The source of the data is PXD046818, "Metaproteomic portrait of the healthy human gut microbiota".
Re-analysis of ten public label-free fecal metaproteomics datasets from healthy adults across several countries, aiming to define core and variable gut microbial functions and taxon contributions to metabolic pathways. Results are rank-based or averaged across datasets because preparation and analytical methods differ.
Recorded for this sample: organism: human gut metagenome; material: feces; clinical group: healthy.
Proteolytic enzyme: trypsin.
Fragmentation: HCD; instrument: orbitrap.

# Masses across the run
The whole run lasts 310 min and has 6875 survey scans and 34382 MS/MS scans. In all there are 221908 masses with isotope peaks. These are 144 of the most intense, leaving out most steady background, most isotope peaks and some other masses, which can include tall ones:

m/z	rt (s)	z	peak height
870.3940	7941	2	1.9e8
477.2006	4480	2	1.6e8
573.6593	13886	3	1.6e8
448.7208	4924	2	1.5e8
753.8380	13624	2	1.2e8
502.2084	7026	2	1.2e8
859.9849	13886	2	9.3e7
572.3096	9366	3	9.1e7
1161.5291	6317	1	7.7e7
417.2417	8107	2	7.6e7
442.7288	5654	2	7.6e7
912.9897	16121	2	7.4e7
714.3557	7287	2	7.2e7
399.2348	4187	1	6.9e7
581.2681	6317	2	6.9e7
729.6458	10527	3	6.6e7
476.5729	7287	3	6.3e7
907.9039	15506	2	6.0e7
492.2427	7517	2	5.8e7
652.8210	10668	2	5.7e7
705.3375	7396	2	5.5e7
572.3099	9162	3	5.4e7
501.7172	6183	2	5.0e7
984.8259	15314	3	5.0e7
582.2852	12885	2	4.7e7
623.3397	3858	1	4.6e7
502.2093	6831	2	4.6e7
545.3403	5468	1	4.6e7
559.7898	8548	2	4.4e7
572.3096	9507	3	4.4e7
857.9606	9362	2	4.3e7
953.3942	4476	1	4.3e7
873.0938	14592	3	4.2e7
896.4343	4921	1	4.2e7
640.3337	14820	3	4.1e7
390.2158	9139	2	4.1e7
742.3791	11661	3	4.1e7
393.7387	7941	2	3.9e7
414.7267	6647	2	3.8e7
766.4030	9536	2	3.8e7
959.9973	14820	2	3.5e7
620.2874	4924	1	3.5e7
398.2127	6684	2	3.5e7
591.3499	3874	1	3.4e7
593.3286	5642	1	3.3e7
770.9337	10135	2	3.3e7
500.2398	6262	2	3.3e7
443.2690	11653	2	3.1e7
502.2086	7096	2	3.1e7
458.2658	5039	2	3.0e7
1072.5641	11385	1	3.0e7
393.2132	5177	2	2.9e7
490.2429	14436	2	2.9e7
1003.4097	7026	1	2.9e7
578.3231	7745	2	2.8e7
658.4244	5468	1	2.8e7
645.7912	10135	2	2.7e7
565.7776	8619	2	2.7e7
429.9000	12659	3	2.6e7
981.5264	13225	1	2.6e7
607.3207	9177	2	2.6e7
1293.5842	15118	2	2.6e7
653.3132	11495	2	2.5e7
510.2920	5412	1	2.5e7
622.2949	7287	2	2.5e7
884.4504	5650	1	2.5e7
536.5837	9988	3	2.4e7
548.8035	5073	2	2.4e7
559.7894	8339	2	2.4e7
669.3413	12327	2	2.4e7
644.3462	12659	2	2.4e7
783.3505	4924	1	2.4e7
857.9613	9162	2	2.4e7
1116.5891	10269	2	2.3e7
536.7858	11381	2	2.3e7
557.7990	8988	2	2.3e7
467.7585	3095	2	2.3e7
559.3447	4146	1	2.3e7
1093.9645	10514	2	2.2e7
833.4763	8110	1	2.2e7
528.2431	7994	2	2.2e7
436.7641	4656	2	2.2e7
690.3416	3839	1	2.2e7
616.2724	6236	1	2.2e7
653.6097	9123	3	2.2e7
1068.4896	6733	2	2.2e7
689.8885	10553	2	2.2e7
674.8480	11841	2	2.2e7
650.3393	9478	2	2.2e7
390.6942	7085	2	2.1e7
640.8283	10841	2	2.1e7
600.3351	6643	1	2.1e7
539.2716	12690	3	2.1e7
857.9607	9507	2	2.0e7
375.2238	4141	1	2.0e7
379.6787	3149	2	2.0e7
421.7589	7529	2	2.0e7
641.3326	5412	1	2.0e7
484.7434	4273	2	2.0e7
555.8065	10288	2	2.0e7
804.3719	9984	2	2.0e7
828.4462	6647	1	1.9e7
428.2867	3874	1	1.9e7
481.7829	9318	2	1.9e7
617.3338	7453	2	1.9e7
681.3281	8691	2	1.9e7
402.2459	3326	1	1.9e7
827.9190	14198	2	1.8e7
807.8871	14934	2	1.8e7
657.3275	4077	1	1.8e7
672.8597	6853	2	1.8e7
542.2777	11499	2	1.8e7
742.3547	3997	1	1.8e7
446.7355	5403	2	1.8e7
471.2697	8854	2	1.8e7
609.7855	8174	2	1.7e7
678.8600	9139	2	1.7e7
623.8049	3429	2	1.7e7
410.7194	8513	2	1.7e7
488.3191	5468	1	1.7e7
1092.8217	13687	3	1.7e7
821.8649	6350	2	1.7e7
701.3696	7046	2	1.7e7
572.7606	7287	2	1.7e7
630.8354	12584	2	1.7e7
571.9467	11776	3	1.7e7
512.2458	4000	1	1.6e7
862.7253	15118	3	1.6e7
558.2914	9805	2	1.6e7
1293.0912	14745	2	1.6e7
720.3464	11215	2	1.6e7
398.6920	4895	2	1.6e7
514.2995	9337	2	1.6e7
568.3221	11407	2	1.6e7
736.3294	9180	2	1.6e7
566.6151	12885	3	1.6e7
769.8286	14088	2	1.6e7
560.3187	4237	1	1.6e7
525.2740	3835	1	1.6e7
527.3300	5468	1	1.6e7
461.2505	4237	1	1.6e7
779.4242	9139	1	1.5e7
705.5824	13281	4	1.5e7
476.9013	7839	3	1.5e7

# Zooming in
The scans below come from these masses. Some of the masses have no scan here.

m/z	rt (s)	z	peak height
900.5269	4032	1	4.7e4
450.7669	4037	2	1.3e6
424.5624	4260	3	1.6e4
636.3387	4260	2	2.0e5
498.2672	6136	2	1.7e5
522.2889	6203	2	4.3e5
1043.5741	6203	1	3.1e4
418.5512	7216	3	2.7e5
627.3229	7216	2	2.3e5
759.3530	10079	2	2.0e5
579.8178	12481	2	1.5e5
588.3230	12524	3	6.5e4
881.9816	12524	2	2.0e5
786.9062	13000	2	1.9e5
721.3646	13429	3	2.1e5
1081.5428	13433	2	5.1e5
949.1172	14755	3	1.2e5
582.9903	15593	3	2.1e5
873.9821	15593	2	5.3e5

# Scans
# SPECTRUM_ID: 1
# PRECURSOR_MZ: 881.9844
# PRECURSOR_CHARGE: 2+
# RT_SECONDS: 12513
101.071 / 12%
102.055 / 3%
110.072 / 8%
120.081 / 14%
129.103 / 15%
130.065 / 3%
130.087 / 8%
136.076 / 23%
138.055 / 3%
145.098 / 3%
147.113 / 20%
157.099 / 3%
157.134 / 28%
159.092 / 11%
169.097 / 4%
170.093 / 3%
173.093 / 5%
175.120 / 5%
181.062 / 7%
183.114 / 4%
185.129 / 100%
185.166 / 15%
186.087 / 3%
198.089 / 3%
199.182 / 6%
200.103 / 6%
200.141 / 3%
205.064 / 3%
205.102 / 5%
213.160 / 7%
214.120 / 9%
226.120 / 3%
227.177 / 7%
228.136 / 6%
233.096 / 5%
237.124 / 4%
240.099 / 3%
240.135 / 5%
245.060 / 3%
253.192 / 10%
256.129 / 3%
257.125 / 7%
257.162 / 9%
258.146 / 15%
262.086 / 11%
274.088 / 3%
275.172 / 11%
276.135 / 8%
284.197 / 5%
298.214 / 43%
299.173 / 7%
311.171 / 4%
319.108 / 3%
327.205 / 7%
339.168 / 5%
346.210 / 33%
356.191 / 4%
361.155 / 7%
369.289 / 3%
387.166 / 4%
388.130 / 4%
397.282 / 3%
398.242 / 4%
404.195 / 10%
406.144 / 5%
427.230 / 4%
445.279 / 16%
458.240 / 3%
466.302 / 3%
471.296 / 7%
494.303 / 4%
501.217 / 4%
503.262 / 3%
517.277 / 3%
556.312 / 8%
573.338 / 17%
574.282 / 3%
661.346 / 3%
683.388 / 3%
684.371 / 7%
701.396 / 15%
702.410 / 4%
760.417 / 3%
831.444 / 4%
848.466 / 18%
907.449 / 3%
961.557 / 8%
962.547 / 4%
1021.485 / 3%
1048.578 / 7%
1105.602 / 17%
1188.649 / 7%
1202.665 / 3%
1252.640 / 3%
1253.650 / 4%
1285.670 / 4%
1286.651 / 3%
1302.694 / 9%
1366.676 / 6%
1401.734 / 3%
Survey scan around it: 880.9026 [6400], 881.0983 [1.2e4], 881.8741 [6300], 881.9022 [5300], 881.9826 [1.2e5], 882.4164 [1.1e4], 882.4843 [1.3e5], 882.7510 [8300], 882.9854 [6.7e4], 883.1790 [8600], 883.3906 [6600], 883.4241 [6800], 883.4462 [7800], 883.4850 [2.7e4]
Call: IAIVNM(+15.99)GSLFQQVAQK, 0.99
Labelled peaks:
imm. Q 101.071
imm. F 120.081
y1-H2O+ 129.103
y1-NH3+ 130.087
y1+ 147.113
a2+ 157.134
b2+ 185.129
int. IV-CO 185.166
int. AQ 200.103
int. QV-CO 200.141
int. M(+15.99)G 205.064
int. IV 213.160
int. VN 214.120
int. QV 228.136
int. QQ 257.125
y2-H2O+ 257.162
y2-NH3+ 258.146
int. NM(+15.99) 262.086
y2+ 275.172
int. FQ 276.135
int. AIV 284.197
b3+ 298.214
int. QVA 299.173
int. NM(+15.99)G 319.108
int. IVN 327.205
y3+ 346.210
int. QQV 356.191
int. VNM(+15.99) 361.155
a4+ 369.289
b4+ 397.282
int. AIVN 398.242
int. FQQ 404.195
int. NM(+15.99)GS 406.144
int. QQVA 427.230
y4+ 445.279
b5-NH3+ 494.303
int. FQQV 503.262
int. LFQQ 517.277
y5-NH3+ 556.312
y5+ 573.338
y6-NH3+ 684.371
y6+ 701.396
y7-NH3+ 831.444
y7+ 848.466
y8+ 961.557
y9+ 1048.578
y10+ 1105.602
y11-CH4SO+ 1188.649
y11+ 1252.640
y11+ iso1 1253.650
y12+ 1366.676

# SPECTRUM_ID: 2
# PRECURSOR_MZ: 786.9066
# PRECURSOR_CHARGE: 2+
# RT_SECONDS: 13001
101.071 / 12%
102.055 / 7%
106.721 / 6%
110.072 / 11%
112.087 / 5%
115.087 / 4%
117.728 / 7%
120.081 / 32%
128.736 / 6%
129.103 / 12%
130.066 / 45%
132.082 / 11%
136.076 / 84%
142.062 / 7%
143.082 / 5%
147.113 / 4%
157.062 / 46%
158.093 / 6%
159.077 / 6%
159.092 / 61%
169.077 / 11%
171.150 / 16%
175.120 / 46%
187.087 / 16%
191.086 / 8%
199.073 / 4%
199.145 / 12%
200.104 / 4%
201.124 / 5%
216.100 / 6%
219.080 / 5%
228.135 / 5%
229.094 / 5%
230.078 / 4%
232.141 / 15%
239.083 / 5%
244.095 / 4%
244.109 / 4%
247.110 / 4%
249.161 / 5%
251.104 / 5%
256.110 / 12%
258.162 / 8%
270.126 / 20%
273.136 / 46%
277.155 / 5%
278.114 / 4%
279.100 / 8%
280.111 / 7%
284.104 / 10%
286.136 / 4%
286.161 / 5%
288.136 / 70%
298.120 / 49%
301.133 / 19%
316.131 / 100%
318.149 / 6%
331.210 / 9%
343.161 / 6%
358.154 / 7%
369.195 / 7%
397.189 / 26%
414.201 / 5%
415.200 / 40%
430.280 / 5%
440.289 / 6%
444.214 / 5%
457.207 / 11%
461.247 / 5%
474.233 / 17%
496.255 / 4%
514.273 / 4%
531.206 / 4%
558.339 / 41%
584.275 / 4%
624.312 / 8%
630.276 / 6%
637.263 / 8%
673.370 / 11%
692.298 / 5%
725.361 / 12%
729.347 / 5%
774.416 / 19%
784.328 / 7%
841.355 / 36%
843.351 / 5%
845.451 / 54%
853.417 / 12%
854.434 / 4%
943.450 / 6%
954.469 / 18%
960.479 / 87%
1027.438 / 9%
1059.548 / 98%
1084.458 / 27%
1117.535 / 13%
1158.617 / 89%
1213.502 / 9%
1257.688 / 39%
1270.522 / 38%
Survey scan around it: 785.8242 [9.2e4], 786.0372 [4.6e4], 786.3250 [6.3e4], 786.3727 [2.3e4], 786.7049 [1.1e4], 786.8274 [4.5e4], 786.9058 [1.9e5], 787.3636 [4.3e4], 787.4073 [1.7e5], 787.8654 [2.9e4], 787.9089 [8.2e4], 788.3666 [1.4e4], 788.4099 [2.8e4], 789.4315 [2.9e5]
Call: EWVVVDATDQVVGR, 0.99
Labelled peaks:
imm. Q 101.071
a1+ 102.055
imm. R-NH3 112.087
y1-NH3+ 158.093
imm. W 159.092
int. VV-CO 171.150
y1+ 175.120
int. VV 199.145
int. DQ-CO 216.100
int. QV 228.135
y2+ 232.141
int. DQ 244.095
a2+ 288.136
b2-H2O+ 298.120
b2+ 316.131
y3+ 331.210
int. DQV 343.161
b3-H2O+ 397.189
b3+ 415.200
y4+ 430.280
int. TDQV 444.214
b4-H2O+ 496.255
b4+ 514.273
y5+ 558.339
y6+ 673.370
y7+ 774.416
y8+ 845.451
y9-NH3+ 943.450
y9+ 960.479
y10+ 1059.548
y11+ 1158.617
y12+ 1257.688

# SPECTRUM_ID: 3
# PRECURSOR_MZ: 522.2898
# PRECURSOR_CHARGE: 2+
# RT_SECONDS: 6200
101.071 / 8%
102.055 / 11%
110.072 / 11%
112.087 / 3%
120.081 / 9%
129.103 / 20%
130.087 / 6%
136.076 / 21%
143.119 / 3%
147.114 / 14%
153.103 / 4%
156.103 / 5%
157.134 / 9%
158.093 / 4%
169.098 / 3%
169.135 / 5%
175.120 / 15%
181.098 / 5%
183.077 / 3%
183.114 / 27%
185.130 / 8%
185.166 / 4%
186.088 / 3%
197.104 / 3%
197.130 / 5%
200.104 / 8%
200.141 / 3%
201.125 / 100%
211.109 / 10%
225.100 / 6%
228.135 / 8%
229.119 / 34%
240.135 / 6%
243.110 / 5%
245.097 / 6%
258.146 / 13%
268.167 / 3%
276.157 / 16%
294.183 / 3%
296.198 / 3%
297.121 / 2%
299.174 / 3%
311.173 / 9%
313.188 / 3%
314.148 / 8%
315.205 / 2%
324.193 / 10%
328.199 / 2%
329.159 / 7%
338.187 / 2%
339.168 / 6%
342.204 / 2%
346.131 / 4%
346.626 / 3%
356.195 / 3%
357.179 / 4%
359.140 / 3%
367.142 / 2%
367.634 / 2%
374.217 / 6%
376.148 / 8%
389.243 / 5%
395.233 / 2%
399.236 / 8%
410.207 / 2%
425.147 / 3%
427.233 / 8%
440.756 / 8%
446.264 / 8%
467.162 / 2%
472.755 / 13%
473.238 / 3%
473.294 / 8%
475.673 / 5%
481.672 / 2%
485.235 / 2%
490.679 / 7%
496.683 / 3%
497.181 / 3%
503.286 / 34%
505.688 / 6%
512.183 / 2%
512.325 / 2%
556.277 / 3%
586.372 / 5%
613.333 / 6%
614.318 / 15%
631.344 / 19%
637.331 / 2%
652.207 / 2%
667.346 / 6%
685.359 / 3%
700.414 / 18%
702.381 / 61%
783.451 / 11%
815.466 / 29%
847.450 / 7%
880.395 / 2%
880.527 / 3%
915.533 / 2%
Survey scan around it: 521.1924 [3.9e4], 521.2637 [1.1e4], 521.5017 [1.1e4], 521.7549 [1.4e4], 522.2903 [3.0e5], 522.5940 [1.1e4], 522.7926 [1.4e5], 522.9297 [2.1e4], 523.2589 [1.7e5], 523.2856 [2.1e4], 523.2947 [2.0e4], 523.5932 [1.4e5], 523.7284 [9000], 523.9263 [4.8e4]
Call: EVIAQGGIEK, 0.99
Labelled peaks:
imm. Q 101.071
a1+ 102.055
y1-H2O+ 129.103
y1-NH3+ 130.087
y1+ 147.114
int. IA-CO 157.134
int. QG-CO 158.093
int. IA 185.130
int. QG 186.088
int. AQ 200.104
a2+ 201.125
b2-H2O+ 211.109
int. GGI 228.135
b2+ 229.119
int. QGG 243.110
y2-H2O+ 258.146
y2+ 276.157
int. IAQ 313.188
int. AQGG 314.148
b3-H2O+ 324.193
b3+ 342.204
int. QGGI 356.195
int. GGIE 357.179
y3+ 389.243
b4-H2O+ 395.233
y4+ 446.264
y5+ 503.286
y6-H2O+ 613.333
y6-NH3+ 614.318
y6+ 631.344
b7-H2O+ 637.331
y7-NH3+ 685.359
y7+ 702.381
y8+ 815.466

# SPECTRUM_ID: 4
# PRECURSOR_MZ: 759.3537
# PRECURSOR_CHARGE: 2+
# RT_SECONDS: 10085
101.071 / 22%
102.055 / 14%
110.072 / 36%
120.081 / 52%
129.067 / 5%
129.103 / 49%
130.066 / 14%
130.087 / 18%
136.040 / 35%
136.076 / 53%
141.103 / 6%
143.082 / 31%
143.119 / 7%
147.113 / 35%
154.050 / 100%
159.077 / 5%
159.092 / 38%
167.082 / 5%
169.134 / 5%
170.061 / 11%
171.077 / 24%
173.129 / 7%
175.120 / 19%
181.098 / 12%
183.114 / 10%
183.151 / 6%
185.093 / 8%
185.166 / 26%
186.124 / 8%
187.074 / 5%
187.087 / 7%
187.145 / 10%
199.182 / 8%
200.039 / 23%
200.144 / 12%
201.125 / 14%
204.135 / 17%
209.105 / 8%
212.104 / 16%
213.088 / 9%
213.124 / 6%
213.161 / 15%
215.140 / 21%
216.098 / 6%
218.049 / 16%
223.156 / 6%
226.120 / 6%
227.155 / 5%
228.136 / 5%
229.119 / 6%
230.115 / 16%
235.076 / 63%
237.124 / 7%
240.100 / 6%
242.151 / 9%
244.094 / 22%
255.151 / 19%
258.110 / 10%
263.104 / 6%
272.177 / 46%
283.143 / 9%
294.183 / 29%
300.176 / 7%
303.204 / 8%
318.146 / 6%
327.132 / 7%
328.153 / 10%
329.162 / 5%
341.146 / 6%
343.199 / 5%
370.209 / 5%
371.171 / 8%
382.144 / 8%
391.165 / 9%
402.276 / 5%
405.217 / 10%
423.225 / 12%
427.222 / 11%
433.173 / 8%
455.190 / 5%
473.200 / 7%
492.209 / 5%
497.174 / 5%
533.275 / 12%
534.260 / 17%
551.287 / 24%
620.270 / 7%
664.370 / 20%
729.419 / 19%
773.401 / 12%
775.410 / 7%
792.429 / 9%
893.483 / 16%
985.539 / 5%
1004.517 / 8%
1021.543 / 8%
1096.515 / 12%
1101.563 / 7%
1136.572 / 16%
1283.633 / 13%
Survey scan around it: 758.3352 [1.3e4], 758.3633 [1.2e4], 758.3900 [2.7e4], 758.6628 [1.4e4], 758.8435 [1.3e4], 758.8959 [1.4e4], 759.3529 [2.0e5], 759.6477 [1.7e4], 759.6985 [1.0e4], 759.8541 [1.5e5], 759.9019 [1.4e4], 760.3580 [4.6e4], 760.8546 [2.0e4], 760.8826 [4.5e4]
Call: SM(+15.99)FDQTQIQEFK, 0.99
Labelled peaks:
imm. Q 101.071
imm. E 102.055
imm. F 120.081
y1-H2O+ 129.103
y1-NH3+ 130.087
y1+ 147.113
b2-CH4SO+ 171.077
b2+ 235.076
y2+ 294.183
b3-CH4SO+ 318.146
int. TQI 343.199
int. QIQ 370.209
b3+ 382.144
int. FDQ 391.165
y3-H2O+ 405.217
y3+ 423.225
b4-CH4SO+ 433.173
int. DQTQ 473.200
int. FDQT 492.209
b4+ 497.174
y4-H2O+ 533.275
y4-NH3+ 534.260
y4+ 551.287
y5+ 664.370
y6-NH3+ 775.410
y6+ 792.429
y7+ 893.483
y8-NH3+ 1004.517
y8+ 1021.543
y9+ 1136.572
y10+ 1283.633

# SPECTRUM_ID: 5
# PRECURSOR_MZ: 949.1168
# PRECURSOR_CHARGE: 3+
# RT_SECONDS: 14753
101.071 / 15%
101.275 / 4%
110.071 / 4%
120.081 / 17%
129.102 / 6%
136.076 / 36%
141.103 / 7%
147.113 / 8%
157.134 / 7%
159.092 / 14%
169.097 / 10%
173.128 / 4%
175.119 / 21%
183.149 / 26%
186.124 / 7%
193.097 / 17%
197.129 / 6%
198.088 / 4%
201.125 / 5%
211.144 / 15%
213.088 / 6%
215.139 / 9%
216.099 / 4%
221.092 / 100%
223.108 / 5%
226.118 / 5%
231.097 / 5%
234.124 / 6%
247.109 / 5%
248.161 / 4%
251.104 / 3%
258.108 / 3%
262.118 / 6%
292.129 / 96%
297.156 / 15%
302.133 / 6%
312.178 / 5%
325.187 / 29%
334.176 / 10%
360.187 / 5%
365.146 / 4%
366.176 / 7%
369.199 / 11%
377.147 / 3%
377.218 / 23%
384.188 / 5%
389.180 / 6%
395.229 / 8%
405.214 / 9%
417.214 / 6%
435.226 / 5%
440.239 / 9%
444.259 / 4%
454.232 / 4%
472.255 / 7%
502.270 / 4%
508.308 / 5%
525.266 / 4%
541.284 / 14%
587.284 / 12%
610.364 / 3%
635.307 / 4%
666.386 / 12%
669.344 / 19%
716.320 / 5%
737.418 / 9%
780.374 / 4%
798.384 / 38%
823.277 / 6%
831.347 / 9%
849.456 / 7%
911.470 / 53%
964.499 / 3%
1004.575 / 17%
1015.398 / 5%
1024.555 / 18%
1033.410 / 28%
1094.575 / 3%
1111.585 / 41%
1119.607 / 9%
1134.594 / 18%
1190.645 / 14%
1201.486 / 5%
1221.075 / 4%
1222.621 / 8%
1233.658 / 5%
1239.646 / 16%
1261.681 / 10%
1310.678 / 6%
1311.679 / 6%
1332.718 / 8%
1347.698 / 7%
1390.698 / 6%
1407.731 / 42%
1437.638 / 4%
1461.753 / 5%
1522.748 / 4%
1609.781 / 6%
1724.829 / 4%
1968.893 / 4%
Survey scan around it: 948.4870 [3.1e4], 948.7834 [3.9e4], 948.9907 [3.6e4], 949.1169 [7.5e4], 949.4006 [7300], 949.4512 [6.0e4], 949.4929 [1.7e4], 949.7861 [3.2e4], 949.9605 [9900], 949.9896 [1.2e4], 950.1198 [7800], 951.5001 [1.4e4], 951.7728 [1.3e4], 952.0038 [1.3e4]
Call: YGAIPIN(+0.98)FDEDSDPAQSIIEQTAGHR, 0.75; alternatively YGAIPINFDEDSDPAQSIIEQTAGHR at M+1, 0.10
The extra dalton could be deamidation or an isotope peak.
Labelled peaks, taking the likeliest candidate:
imm. Q 101.071
imm. H 110.071
imm. F 120.081
imm. Y 136.076
int. PA-CO 141.103
int. PA 169.097
int. SI-CO 173.128
y1+ 175.119
int. IP-CO 183.149
a2+ 193.097
int. QS-H2O 198.088
int. SI 201.125
int. IP 211.144
int. DP 213.088
int. QS 216.099
b2+ 221.092
int. EQ 258.108
b3+ 292.129
int. PAQ 297.156
y2+ 312.178
y3+ 369.199
a4+ 377.218
int. PAQS 384.188
b4+ 405.214
y4+ 440.239
b5+ 502.270
y5+ 541.284
y6+ 669.344
y7-H2O+ 780.374
y7+ 798.384
y8+ 911.470
y9+ 1024.555
y10+ 1111.585
y22++ 1221.075
y11-NH3+ 1222.621
y11+ 1239.646
y12+ 1310.678
y12+ iso1 1311.679
y13-NH3+ 1390.698
y13+ 1407.731
y14+ 1522.748
y15+ 1609.781
y16+ 1724.829
y18+ 1968.893

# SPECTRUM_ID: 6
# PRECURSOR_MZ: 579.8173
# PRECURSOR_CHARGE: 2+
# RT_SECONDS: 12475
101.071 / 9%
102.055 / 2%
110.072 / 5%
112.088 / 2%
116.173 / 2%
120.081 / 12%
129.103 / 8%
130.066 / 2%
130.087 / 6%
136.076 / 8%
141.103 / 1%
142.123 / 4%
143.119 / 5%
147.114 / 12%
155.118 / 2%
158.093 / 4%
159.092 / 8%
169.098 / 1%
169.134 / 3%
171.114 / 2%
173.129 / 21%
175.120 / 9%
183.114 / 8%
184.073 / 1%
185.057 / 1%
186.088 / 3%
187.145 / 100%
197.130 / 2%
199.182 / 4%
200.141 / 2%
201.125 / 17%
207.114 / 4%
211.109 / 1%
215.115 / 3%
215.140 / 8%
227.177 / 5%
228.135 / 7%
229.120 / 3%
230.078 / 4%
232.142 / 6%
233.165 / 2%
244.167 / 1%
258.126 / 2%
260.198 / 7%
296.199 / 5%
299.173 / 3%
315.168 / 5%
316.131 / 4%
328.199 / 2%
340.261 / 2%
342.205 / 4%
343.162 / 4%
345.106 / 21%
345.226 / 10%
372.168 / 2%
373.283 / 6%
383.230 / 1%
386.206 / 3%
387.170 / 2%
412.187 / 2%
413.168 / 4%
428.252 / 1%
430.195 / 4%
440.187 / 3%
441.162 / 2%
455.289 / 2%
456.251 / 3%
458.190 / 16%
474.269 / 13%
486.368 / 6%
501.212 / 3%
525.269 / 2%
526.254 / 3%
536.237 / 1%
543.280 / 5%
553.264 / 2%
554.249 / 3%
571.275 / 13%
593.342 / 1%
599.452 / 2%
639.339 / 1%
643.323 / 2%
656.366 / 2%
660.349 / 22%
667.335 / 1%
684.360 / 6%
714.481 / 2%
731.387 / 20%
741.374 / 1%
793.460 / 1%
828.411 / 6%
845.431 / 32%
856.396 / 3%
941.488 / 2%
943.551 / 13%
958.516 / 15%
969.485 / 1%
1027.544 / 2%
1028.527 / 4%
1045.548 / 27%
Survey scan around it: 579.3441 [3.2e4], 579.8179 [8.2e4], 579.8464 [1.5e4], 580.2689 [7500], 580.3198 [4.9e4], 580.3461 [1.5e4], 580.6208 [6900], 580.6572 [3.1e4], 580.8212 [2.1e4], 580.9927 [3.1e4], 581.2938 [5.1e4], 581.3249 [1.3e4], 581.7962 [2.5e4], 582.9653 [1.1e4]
Call: LSLNAWEIGR, 0.99
Labelled peaks:
imm. E 102.055
imm. R-NH3 112.088
y1-NH3+ 158.093
imm. W 159.092
a2+ 173.129
y1+ 175.120
b2-H2O+ 183.114
b2+ 201.125
y2-NH3+ 215.115
y2+ 232.142
b3-H2O+ 296.199
int. LNA 299.173
int. SLN 315.168
y3-NH3+ 328.199
y3+ 345.226
int. NAW 372.168
int. SLNA 386.206
int. AWE 387.170
b4+ 428.252
y4+ 474.269
int. NAWE 501.212
y5-NH3+ 643.323
y5+ 660.349
y6+ 731.387
y7-NH3+ 828.411
y7+ 845.431
y8-NH3+ 941.488
y8+ 958.516
y9-H2O+ 1027.544
y9-NH3+ 1028.527
y9+ 1045.548

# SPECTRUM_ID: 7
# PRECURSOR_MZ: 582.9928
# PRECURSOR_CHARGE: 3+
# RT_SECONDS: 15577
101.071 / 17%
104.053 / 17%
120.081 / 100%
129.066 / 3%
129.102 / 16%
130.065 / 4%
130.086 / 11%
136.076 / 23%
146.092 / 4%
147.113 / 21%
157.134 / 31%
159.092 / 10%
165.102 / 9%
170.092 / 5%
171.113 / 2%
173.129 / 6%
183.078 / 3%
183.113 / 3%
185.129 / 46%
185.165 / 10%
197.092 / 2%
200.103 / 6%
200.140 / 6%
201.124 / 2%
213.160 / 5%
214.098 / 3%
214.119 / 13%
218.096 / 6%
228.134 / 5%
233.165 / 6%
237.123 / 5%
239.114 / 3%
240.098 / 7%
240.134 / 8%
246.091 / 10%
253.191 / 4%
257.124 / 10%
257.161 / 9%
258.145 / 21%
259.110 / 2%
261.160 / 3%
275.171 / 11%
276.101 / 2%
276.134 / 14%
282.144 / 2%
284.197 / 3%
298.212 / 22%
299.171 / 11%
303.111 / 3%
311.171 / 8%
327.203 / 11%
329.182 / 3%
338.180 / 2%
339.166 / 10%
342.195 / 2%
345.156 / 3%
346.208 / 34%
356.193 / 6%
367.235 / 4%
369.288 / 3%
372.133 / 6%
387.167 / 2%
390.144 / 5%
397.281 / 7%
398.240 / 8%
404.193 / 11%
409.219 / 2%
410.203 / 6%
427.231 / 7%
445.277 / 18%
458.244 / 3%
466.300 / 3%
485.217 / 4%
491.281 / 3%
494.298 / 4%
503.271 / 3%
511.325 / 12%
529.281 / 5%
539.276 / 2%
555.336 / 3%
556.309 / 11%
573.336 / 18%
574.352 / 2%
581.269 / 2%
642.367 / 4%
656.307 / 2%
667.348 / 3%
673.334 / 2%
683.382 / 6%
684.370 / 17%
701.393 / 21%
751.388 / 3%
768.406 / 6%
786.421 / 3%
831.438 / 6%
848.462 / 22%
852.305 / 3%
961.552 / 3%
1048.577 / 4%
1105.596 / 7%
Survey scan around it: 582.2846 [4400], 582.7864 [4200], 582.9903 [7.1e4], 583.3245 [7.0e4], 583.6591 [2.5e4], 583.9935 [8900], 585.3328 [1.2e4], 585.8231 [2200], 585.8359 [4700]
Against scan 1, this peptide measures about 16.00 Da lighter. The peaks in common include scan 1's y3+, y4+, y5+, y6+, y7+, y8+, y9+ and y10+.
Call: IAIVNMGSLFQQVAQK, 0.99
Labelled peaks:
imm. Q 101.071
imm. M 104.053
imm. F 120.081
y1-H2O+ 129.102
y1-NH3+ 130.086
y1+ 147.113
a2+ 157.134
int. VA 171.113
int. SL-CO 173.129
int. SL-H2O 183.113
b2+ 185.129
int. IV-CO 185.165
int. AQ 200.103
int. QV-CO 200.140
int. SL 201.124
int. IV 213.160
int. VN 214.119
int. NM-CO 218.096
int. QV 228.134
int. LF-CO 233.165
int. NM 246.091
int. QQ 257.124
y2-H2O+ 257.161
y2-NH3+ 258.145
int. LF 261.160
y2+ 275.171
int. MGS 276.101
int. FQ 276.134
int. AIV 284.197
b3+ 298.212
int. QVA 299.171
int. NMG 303.111
int. IVN 327.203
y3-NH3+ 329.182
int. VNM 345.156
y3+ 346.208
int. QQV 356.193
a4+ 369.288
int. NMGS 390.144
b4+ 397.281
int. AIVN 398.240
int. FQQ 404.193
int. QQVA 427.231
y4+ 445.277
int. IVNM 458.244
b5-NH3+ 494.298
b5+ 511.325
y5-NH3+ 556.309
y5+ 573.336
b6+ 642.367
y6-NH3+ 684.370
y6+ 701.393
b8-H2O+ 768.406
b8+ 786.421
y7-NH3+ 831.438
y7+ 848.462
y8+ 961.552
y9+ 1048.577
y10+ 1105.596

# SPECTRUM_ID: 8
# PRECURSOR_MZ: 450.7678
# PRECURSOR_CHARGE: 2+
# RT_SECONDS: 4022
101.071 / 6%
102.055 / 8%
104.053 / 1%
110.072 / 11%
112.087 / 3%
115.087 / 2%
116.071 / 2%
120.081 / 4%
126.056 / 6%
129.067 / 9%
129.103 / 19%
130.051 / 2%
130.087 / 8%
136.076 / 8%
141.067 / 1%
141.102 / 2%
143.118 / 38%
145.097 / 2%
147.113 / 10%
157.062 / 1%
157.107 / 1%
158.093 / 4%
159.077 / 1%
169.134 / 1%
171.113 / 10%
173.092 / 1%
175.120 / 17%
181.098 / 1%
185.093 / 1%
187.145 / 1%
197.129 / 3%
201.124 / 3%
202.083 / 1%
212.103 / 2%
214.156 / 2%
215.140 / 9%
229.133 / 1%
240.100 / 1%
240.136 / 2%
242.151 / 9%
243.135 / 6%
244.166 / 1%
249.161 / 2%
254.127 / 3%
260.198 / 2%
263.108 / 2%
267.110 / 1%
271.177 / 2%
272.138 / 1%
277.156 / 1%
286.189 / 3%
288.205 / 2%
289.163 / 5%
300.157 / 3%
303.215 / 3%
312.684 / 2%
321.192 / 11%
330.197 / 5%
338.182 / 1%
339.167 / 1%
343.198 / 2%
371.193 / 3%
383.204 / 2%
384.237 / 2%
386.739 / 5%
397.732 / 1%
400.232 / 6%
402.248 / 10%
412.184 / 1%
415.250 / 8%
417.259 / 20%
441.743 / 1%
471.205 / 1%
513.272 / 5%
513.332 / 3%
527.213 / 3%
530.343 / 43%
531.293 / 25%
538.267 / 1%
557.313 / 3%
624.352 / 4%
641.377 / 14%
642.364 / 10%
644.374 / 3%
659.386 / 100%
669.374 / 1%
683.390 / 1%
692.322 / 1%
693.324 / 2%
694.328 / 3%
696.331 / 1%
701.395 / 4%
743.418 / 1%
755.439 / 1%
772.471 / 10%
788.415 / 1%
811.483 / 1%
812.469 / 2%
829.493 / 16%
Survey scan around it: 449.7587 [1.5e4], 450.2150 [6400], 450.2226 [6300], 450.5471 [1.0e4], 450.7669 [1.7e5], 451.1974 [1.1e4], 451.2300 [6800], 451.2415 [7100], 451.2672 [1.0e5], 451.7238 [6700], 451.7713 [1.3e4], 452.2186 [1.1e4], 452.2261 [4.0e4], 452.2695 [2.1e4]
Call: AGIEINRK, 0.99
Labelled peaks:
a2+ 101.071
imm. E 102.055
imm. R-NH3 112.087
b2+ 129.067
y1-H2O+ 129.103
y1-NH3+ 130.087
int. GI-CO 143.118
y1+ 147.113
int. GI 171.113
a3+ 214.156
int. IE-CO 215.140
b3+ 242.151
int. IE 243.135
y2-NH3+ 286.189
int. GIE 300.157
y2+ 303.215
y5-H2O++ 321.192
y5++ 330.197
a4+ 343.198
b4+ 371.193
int. INR 384.237
y6++ 386.739
y3-NH3+ 400.232
y7++ 415.250
y3+ 417.259
y4+ 530.343
y5-H2O+ 641.377
y5-NH3+ 642.364
y5+ 659.386
y6-NH3+ 755.439
y6+ 772.471
y7-H2O+ 811.483
y7-NH3+ 812.469
y7+ 829.493

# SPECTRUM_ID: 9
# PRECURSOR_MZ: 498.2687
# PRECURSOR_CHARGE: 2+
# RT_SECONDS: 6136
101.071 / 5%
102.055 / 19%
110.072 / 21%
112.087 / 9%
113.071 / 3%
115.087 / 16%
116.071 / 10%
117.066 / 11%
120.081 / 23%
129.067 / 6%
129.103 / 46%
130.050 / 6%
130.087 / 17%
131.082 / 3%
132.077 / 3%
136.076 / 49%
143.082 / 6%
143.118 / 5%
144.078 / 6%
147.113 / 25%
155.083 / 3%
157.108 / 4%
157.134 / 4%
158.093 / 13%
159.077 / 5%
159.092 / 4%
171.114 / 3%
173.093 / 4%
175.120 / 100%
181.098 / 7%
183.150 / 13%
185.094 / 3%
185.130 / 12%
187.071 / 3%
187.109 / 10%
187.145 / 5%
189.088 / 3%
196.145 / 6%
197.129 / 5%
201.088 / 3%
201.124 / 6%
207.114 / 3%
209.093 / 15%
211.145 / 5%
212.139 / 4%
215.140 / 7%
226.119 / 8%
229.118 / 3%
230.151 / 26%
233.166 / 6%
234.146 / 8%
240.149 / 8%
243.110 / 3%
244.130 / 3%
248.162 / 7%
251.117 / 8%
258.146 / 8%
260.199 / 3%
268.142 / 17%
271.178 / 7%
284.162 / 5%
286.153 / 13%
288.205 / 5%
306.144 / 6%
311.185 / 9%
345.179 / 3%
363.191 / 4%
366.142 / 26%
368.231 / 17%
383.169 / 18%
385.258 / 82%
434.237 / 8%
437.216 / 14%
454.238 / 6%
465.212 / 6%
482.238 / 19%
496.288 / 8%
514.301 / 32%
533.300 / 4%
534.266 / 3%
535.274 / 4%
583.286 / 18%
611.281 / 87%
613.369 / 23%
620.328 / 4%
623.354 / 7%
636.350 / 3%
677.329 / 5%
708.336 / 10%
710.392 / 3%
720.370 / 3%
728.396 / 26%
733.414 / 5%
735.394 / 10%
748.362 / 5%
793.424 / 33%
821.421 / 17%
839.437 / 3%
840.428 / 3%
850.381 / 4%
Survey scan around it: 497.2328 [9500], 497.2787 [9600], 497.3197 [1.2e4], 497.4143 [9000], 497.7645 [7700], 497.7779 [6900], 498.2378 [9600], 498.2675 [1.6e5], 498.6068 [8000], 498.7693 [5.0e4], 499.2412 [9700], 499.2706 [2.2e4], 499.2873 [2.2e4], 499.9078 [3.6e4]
Call: (-17.03)-QRDVEPIR, 0.99
Labelled peaks:
imm. Q 101.071
imm. E 102.055
imm. R-NH3 112.087
y1-H2O+ 157.108
y1-NH3+ 158.093
y1+ 175.120
int. PI-CO 183.150
int. VE-CO 201.124
int. PI 211.145
int. VE 229.118
a2+ 240.149
b2-NH3+ 251.117
b2+ 268.142
y2-NH3+ 271.178
y2+ 288.205
b5++ 306.144
b3-NH3+ 366.142
y3-NH3+ 368.231
b3+ 383.169
y3+ 385.258
y7-NH3++ 434.237
b4-NH3+ 465.212
b4+ 482.238
y4-H2O+ 496.288
y4+ 514.301
a5+ 583.286
b5+ 611.281
y5+ 613.369
b6+ 708.336
y6-H2O+ 710.392
y6+ 728.396
a7+ 793.424
b7+ 821.421

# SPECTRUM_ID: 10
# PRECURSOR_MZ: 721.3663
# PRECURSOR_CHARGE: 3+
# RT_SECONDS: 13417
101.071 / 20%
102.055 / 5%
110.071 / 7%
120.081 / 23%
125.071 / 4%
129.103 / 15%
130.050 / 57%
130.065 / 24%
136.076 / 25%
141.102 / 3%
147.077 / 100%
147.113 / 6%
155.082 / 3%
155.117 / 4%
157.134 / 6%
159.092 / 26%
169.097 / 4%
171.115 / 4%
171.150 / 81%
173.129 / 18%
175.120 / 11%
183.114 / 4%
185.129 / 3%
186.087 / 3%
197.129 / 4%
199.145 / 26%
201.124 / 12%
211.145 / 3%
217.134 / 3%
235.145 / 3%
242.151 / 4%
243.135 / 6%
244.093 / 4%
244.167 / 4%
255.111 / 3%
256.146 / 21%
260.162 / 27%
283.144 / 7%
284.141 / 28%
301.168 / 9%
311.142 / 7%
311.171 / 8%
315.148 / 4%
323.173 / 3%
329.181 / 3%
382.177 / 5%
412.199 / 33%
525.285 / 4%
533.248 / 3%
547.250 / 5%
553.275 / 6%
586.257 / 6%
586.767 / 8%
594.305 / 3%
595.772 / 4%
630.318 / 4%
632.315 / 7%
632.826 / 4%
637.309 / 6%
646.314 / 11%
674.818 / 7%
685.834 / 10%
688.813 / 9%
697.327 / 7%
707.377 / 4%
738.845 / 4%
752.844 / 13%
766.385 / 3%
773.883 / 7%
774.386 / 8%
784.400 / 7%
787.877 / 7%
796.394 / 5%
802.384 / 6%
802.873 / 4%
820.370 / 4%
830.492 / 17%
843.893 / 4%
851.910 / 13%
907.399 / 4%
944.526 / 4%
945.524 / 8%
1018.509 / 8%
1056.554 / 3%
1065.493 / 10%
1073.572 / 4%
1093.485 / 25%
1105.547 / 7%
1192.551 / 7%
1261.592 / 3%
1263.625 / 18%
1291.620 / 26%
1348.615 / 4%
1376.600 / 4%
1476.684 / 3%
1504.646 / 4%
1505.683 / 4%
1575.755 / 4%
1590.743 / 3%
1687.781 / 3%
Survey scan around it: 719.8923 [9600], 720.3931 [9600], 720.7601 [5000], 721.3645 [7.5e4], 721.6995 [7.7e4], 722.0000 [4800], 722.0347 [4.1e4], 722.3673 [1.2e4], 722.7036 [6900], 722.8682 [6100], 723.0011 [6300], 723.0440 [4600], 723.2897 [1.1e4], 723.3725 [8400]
Call: VVGGEDARPHSWPWQISLQ, 0.99
Labelled peaks:
imm. Q 101.071
imm. E 102.055
imm. H 110.071
y1-NH3+ 130.050
y1+ 147.077
imm. W 159.092
a2+ 171.150
int. IS-CO 173.129
int. IS-H2O 183.114
b2+ 199.145
int. IS 201.124
y2-H2O+ 242.151
y2-NH3+ 243.135
int. GGE 244.093
int. WP-CO 256.146
y2+ 260.162
int. WP 284.141
int. WQ 315.148
y3-H2O+ 329.181
int. PWQ 412.199
int. PWQI 525.285
b11++ 553.275
y10-H2O++ 632.315
b12-H2O++ 637.309
b12++ 646.314
b13-H2O++ 685.834
b8-H2O+ 766.385
b8+ 784.400
b14++ 787.877
b15++ 851.910
b10+ 1018.509
b11+ 1105.547
y10-H2O+ 1263.625
b12+ 1291.620

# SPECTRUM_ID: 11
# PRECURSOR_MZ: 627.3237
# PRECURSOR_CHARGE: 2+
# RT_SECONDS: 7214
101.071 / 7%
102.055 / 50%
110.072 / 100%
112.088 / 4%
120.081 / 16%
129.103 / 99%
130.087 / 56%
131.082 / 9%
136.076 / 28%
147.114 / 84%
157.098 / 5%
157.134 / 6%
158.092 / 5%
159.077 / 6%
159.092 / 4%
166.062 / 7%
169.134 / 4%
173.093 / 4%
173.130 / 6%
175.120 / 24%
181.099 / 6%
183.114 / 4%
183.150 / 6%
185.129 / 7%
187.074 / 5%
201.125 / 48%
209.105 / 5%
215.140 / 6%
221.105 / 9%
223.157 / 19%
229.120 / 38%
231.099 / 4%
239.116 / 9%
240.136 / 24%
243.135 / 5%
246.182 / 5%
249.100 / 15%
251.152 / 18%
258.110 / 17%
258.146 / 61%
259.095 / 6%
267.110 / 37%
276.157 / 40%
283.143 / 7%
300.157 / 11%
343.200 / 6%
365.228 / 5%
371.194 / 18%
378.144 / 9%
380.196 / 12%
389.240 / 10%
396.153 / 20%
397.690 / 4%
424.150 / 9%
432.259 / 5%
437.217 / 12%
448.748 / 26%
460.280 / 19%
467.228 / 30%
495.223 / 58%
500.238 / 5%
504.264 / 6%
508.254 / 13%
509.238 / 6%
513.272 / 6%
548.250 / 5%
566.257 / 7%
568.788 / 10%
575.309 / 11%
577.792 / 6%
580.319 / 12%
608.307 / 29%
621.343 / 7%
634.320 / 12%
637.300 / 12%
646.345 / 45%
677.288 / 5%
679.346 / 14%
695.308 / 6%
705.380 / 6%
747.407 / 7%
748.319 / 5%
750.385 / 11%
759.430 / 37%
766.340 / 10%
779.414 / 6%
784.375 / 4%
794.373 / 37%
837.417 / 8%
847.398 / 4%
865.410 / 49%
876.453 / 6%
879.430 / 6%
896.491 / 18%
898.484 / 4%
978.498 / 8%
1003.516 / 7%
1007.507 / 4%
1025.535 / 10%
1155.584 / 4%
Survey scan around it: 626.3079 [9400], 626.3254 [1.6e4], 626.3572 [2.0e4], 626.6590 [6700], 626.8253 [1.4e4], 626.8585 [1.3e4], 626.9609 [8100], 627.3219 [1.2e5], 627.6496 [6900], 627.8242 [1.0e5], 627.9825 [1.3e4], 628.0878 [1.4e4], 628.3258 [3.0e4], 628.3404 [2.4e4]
Call: VEEHIADALEK, 0.99
Labelled peaks:
imm. E 102.055
imm. H 110.072
y1-H2O+ 129.103
y1-NH3+ 130.087
y1+ 147.114
int. IA-CO 157.134
int. AD-CO 159.077
int. IA 185.129
int. AD 187.074
a2+ 201.125
int. LE-CO 215.140
int. HI-CO 223.157
b2+ 229.120
int. EE-CO 231.099
int. EH-CO 239.116
int. LE 243.135
int. EH-H2O 249.100
int. HI 251.152
int. ADA 258.110
y2-H2O+ 258.146
int. EE 259.095
int. EH 267.110
y2+ 276.157
int. IAD 300.157
int. IADA 371.194
int. EEH-H2O 378.144
int. EHI 380.196
y3+ 389.240
int. EEH 396.153
b7++ 397.690
int. HIAD 437.217
y8++ 448.748
y4+ 460.280
a4+ 467.228
b4+ 495.223
y9-H2O++ 504.264
int. EEHI 509.238
y9++ 513.272
y10-H2O++ 568.788
y5+ 575.309
y10++ 577.792
b5+ 608.307
y6+ 646.345
b6+ 679.346
y7+ 759.430
b7+ 794.373
a8+ 837.417
b8-H2O+ 847.398
b8+ 865.410
y8+ 896.491
b9+ 978.498
y9+ 1025.535

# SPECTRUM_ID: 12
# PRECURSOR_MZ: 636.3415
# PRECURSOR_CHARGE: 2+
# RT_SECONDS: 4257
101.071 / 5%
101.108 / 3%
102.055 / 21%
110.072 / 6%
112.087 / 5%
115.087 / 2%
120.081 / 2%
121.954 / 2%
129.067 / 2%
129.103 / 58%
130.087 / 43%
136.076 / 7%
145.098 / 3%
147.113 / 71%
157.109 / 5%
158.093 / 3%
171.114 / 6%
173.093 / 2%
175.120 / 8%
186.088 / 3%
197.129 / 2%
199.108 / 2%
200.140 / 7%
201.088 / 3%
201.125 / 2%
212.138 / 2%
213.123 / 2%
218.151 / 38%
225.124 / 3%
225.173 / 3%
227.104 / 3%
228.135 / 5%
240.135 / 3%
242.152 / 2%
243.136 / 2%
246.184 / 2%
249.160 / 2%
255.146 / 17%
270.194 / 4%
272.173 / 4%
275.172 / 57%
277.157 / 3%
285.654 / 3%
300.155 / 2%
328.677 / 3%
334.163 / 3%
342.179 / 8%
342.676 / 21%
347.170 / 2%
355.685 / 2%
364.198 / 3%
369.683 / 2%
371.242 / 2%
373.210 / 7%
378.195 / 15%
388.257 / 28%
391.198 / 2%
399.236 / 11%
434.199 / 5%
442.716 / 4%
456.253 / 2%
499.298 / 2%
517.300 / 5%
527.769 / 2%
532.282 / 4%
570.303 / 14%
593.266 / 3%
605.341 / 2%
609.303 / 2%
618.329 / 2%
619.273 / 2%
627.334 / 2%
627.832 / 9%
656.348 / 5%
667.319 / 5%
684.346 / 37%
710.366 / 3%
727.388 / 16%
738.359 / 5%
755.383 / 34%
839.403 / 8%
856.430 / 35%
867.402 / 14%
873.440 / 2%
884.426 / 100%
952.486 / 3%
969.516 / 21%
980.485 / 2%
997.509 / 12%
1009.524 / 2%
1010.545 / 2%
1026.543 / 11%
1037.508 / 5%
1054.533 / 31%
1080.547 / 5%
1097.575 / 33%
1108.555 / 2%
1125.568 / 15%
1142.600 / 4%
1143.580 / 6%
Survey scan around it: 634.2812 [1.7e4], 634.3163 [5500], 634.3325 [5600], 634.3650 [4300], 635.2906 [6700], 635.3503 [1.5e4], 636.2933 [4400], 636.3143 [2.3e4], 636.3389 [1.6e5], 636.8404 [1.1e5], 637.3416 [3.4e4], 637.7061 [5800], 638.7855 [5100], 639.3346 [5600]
Call: RLEGNNAELGAK, 0.99
Labelled peaks:
int. GA-CO 101.071
imm. K 101.108
imm. E 102.055
imm. R-NH3 112.087
int. GA 129.067
y1-H2O+ 129.103
y1-NH3+ 130.087
y1+ 147.113
int. NA-CO 158.093
int. LG 171.114
int. AE-CO 173.093
int. NA 186.088
y2-H2O+ 200.140
int. AE 201.088
y2-NH3+ 201.125
y2+ 218.151
int. LE-H2O 225.124
int. LGA 242.152
int. LE 243.136
b2+ 270.194
y3+ 275.172
int. LEG 300.155
b6-NH3++ 334.163
b6++ 342.676
b7-NH3++ 369.683
a3+ 371.242
b7++ 378.195
y4+ 388.257
b3+ 399.236
b8-NH3++ 434.199
b8++ 442.716
y5+ 517.300
b10++ 527.769
b5+ 570.303
parent-H2O++ 627.334
parent-NH3++ 627.832
a6+ 656.348
b6-NH3+ 667.319
b6+ 684.346
a7+ 727.388
b7-NH3+ 738.359
b7+ 755.383
a8+ 856.430
b8-NH3+ 867.402
y9+ 873.440
b8+ 884.426
a9+ 969.516
b9-NH3+ 980.485
b9+ 997.509
a10+ 1026.543
b10-NH3+ 1037.508
b10+ 1054.533
a11+ 1097.575
b11+ 1125.568

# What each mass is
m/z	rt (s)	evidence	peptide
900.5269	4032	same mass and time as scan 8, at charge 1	AGIEINRK
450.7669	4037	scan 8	AGIEINRK
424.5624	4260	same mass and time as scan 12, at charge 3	RLEGNNAELGAK
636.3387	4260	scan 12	RLEGNNAELGAK
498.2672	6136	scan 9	(-17.03)-QRDVEPIR
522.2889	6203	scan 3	EVIAQGGIEK
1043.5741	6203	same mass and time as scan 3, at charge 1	EVIAQGGIEK
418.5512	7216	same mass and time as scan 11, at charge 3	VEEHIADALEK
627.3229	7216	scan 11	VEEHIADALEK
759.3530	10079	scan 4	SM(+15.99)FDQTQIQEFK
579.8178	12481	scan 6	LSLNAWEIGR
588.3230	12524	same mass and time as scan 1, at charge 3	IAIVNM(+15.99)GSLFQQVAQK
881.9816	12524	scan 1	IAIVNM(+15.99)GSLFQQVAQK
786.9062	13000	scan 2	EWVVVDATDQVVGR
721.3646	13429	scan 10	VVGGEDARPHSWPWQISLQ
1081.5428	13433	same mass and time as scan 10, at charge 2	VVGGEDARPHSWPWQISLQ
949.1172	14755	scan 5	YGAIPIN(+0.98)FDEDSDPAQSIIEQTAGHR (uncertain)
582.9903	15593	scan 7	IAIVNMGSLFQQVAQK
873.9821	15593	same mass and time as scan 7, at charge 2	IAIVNMGSLFQQVAQK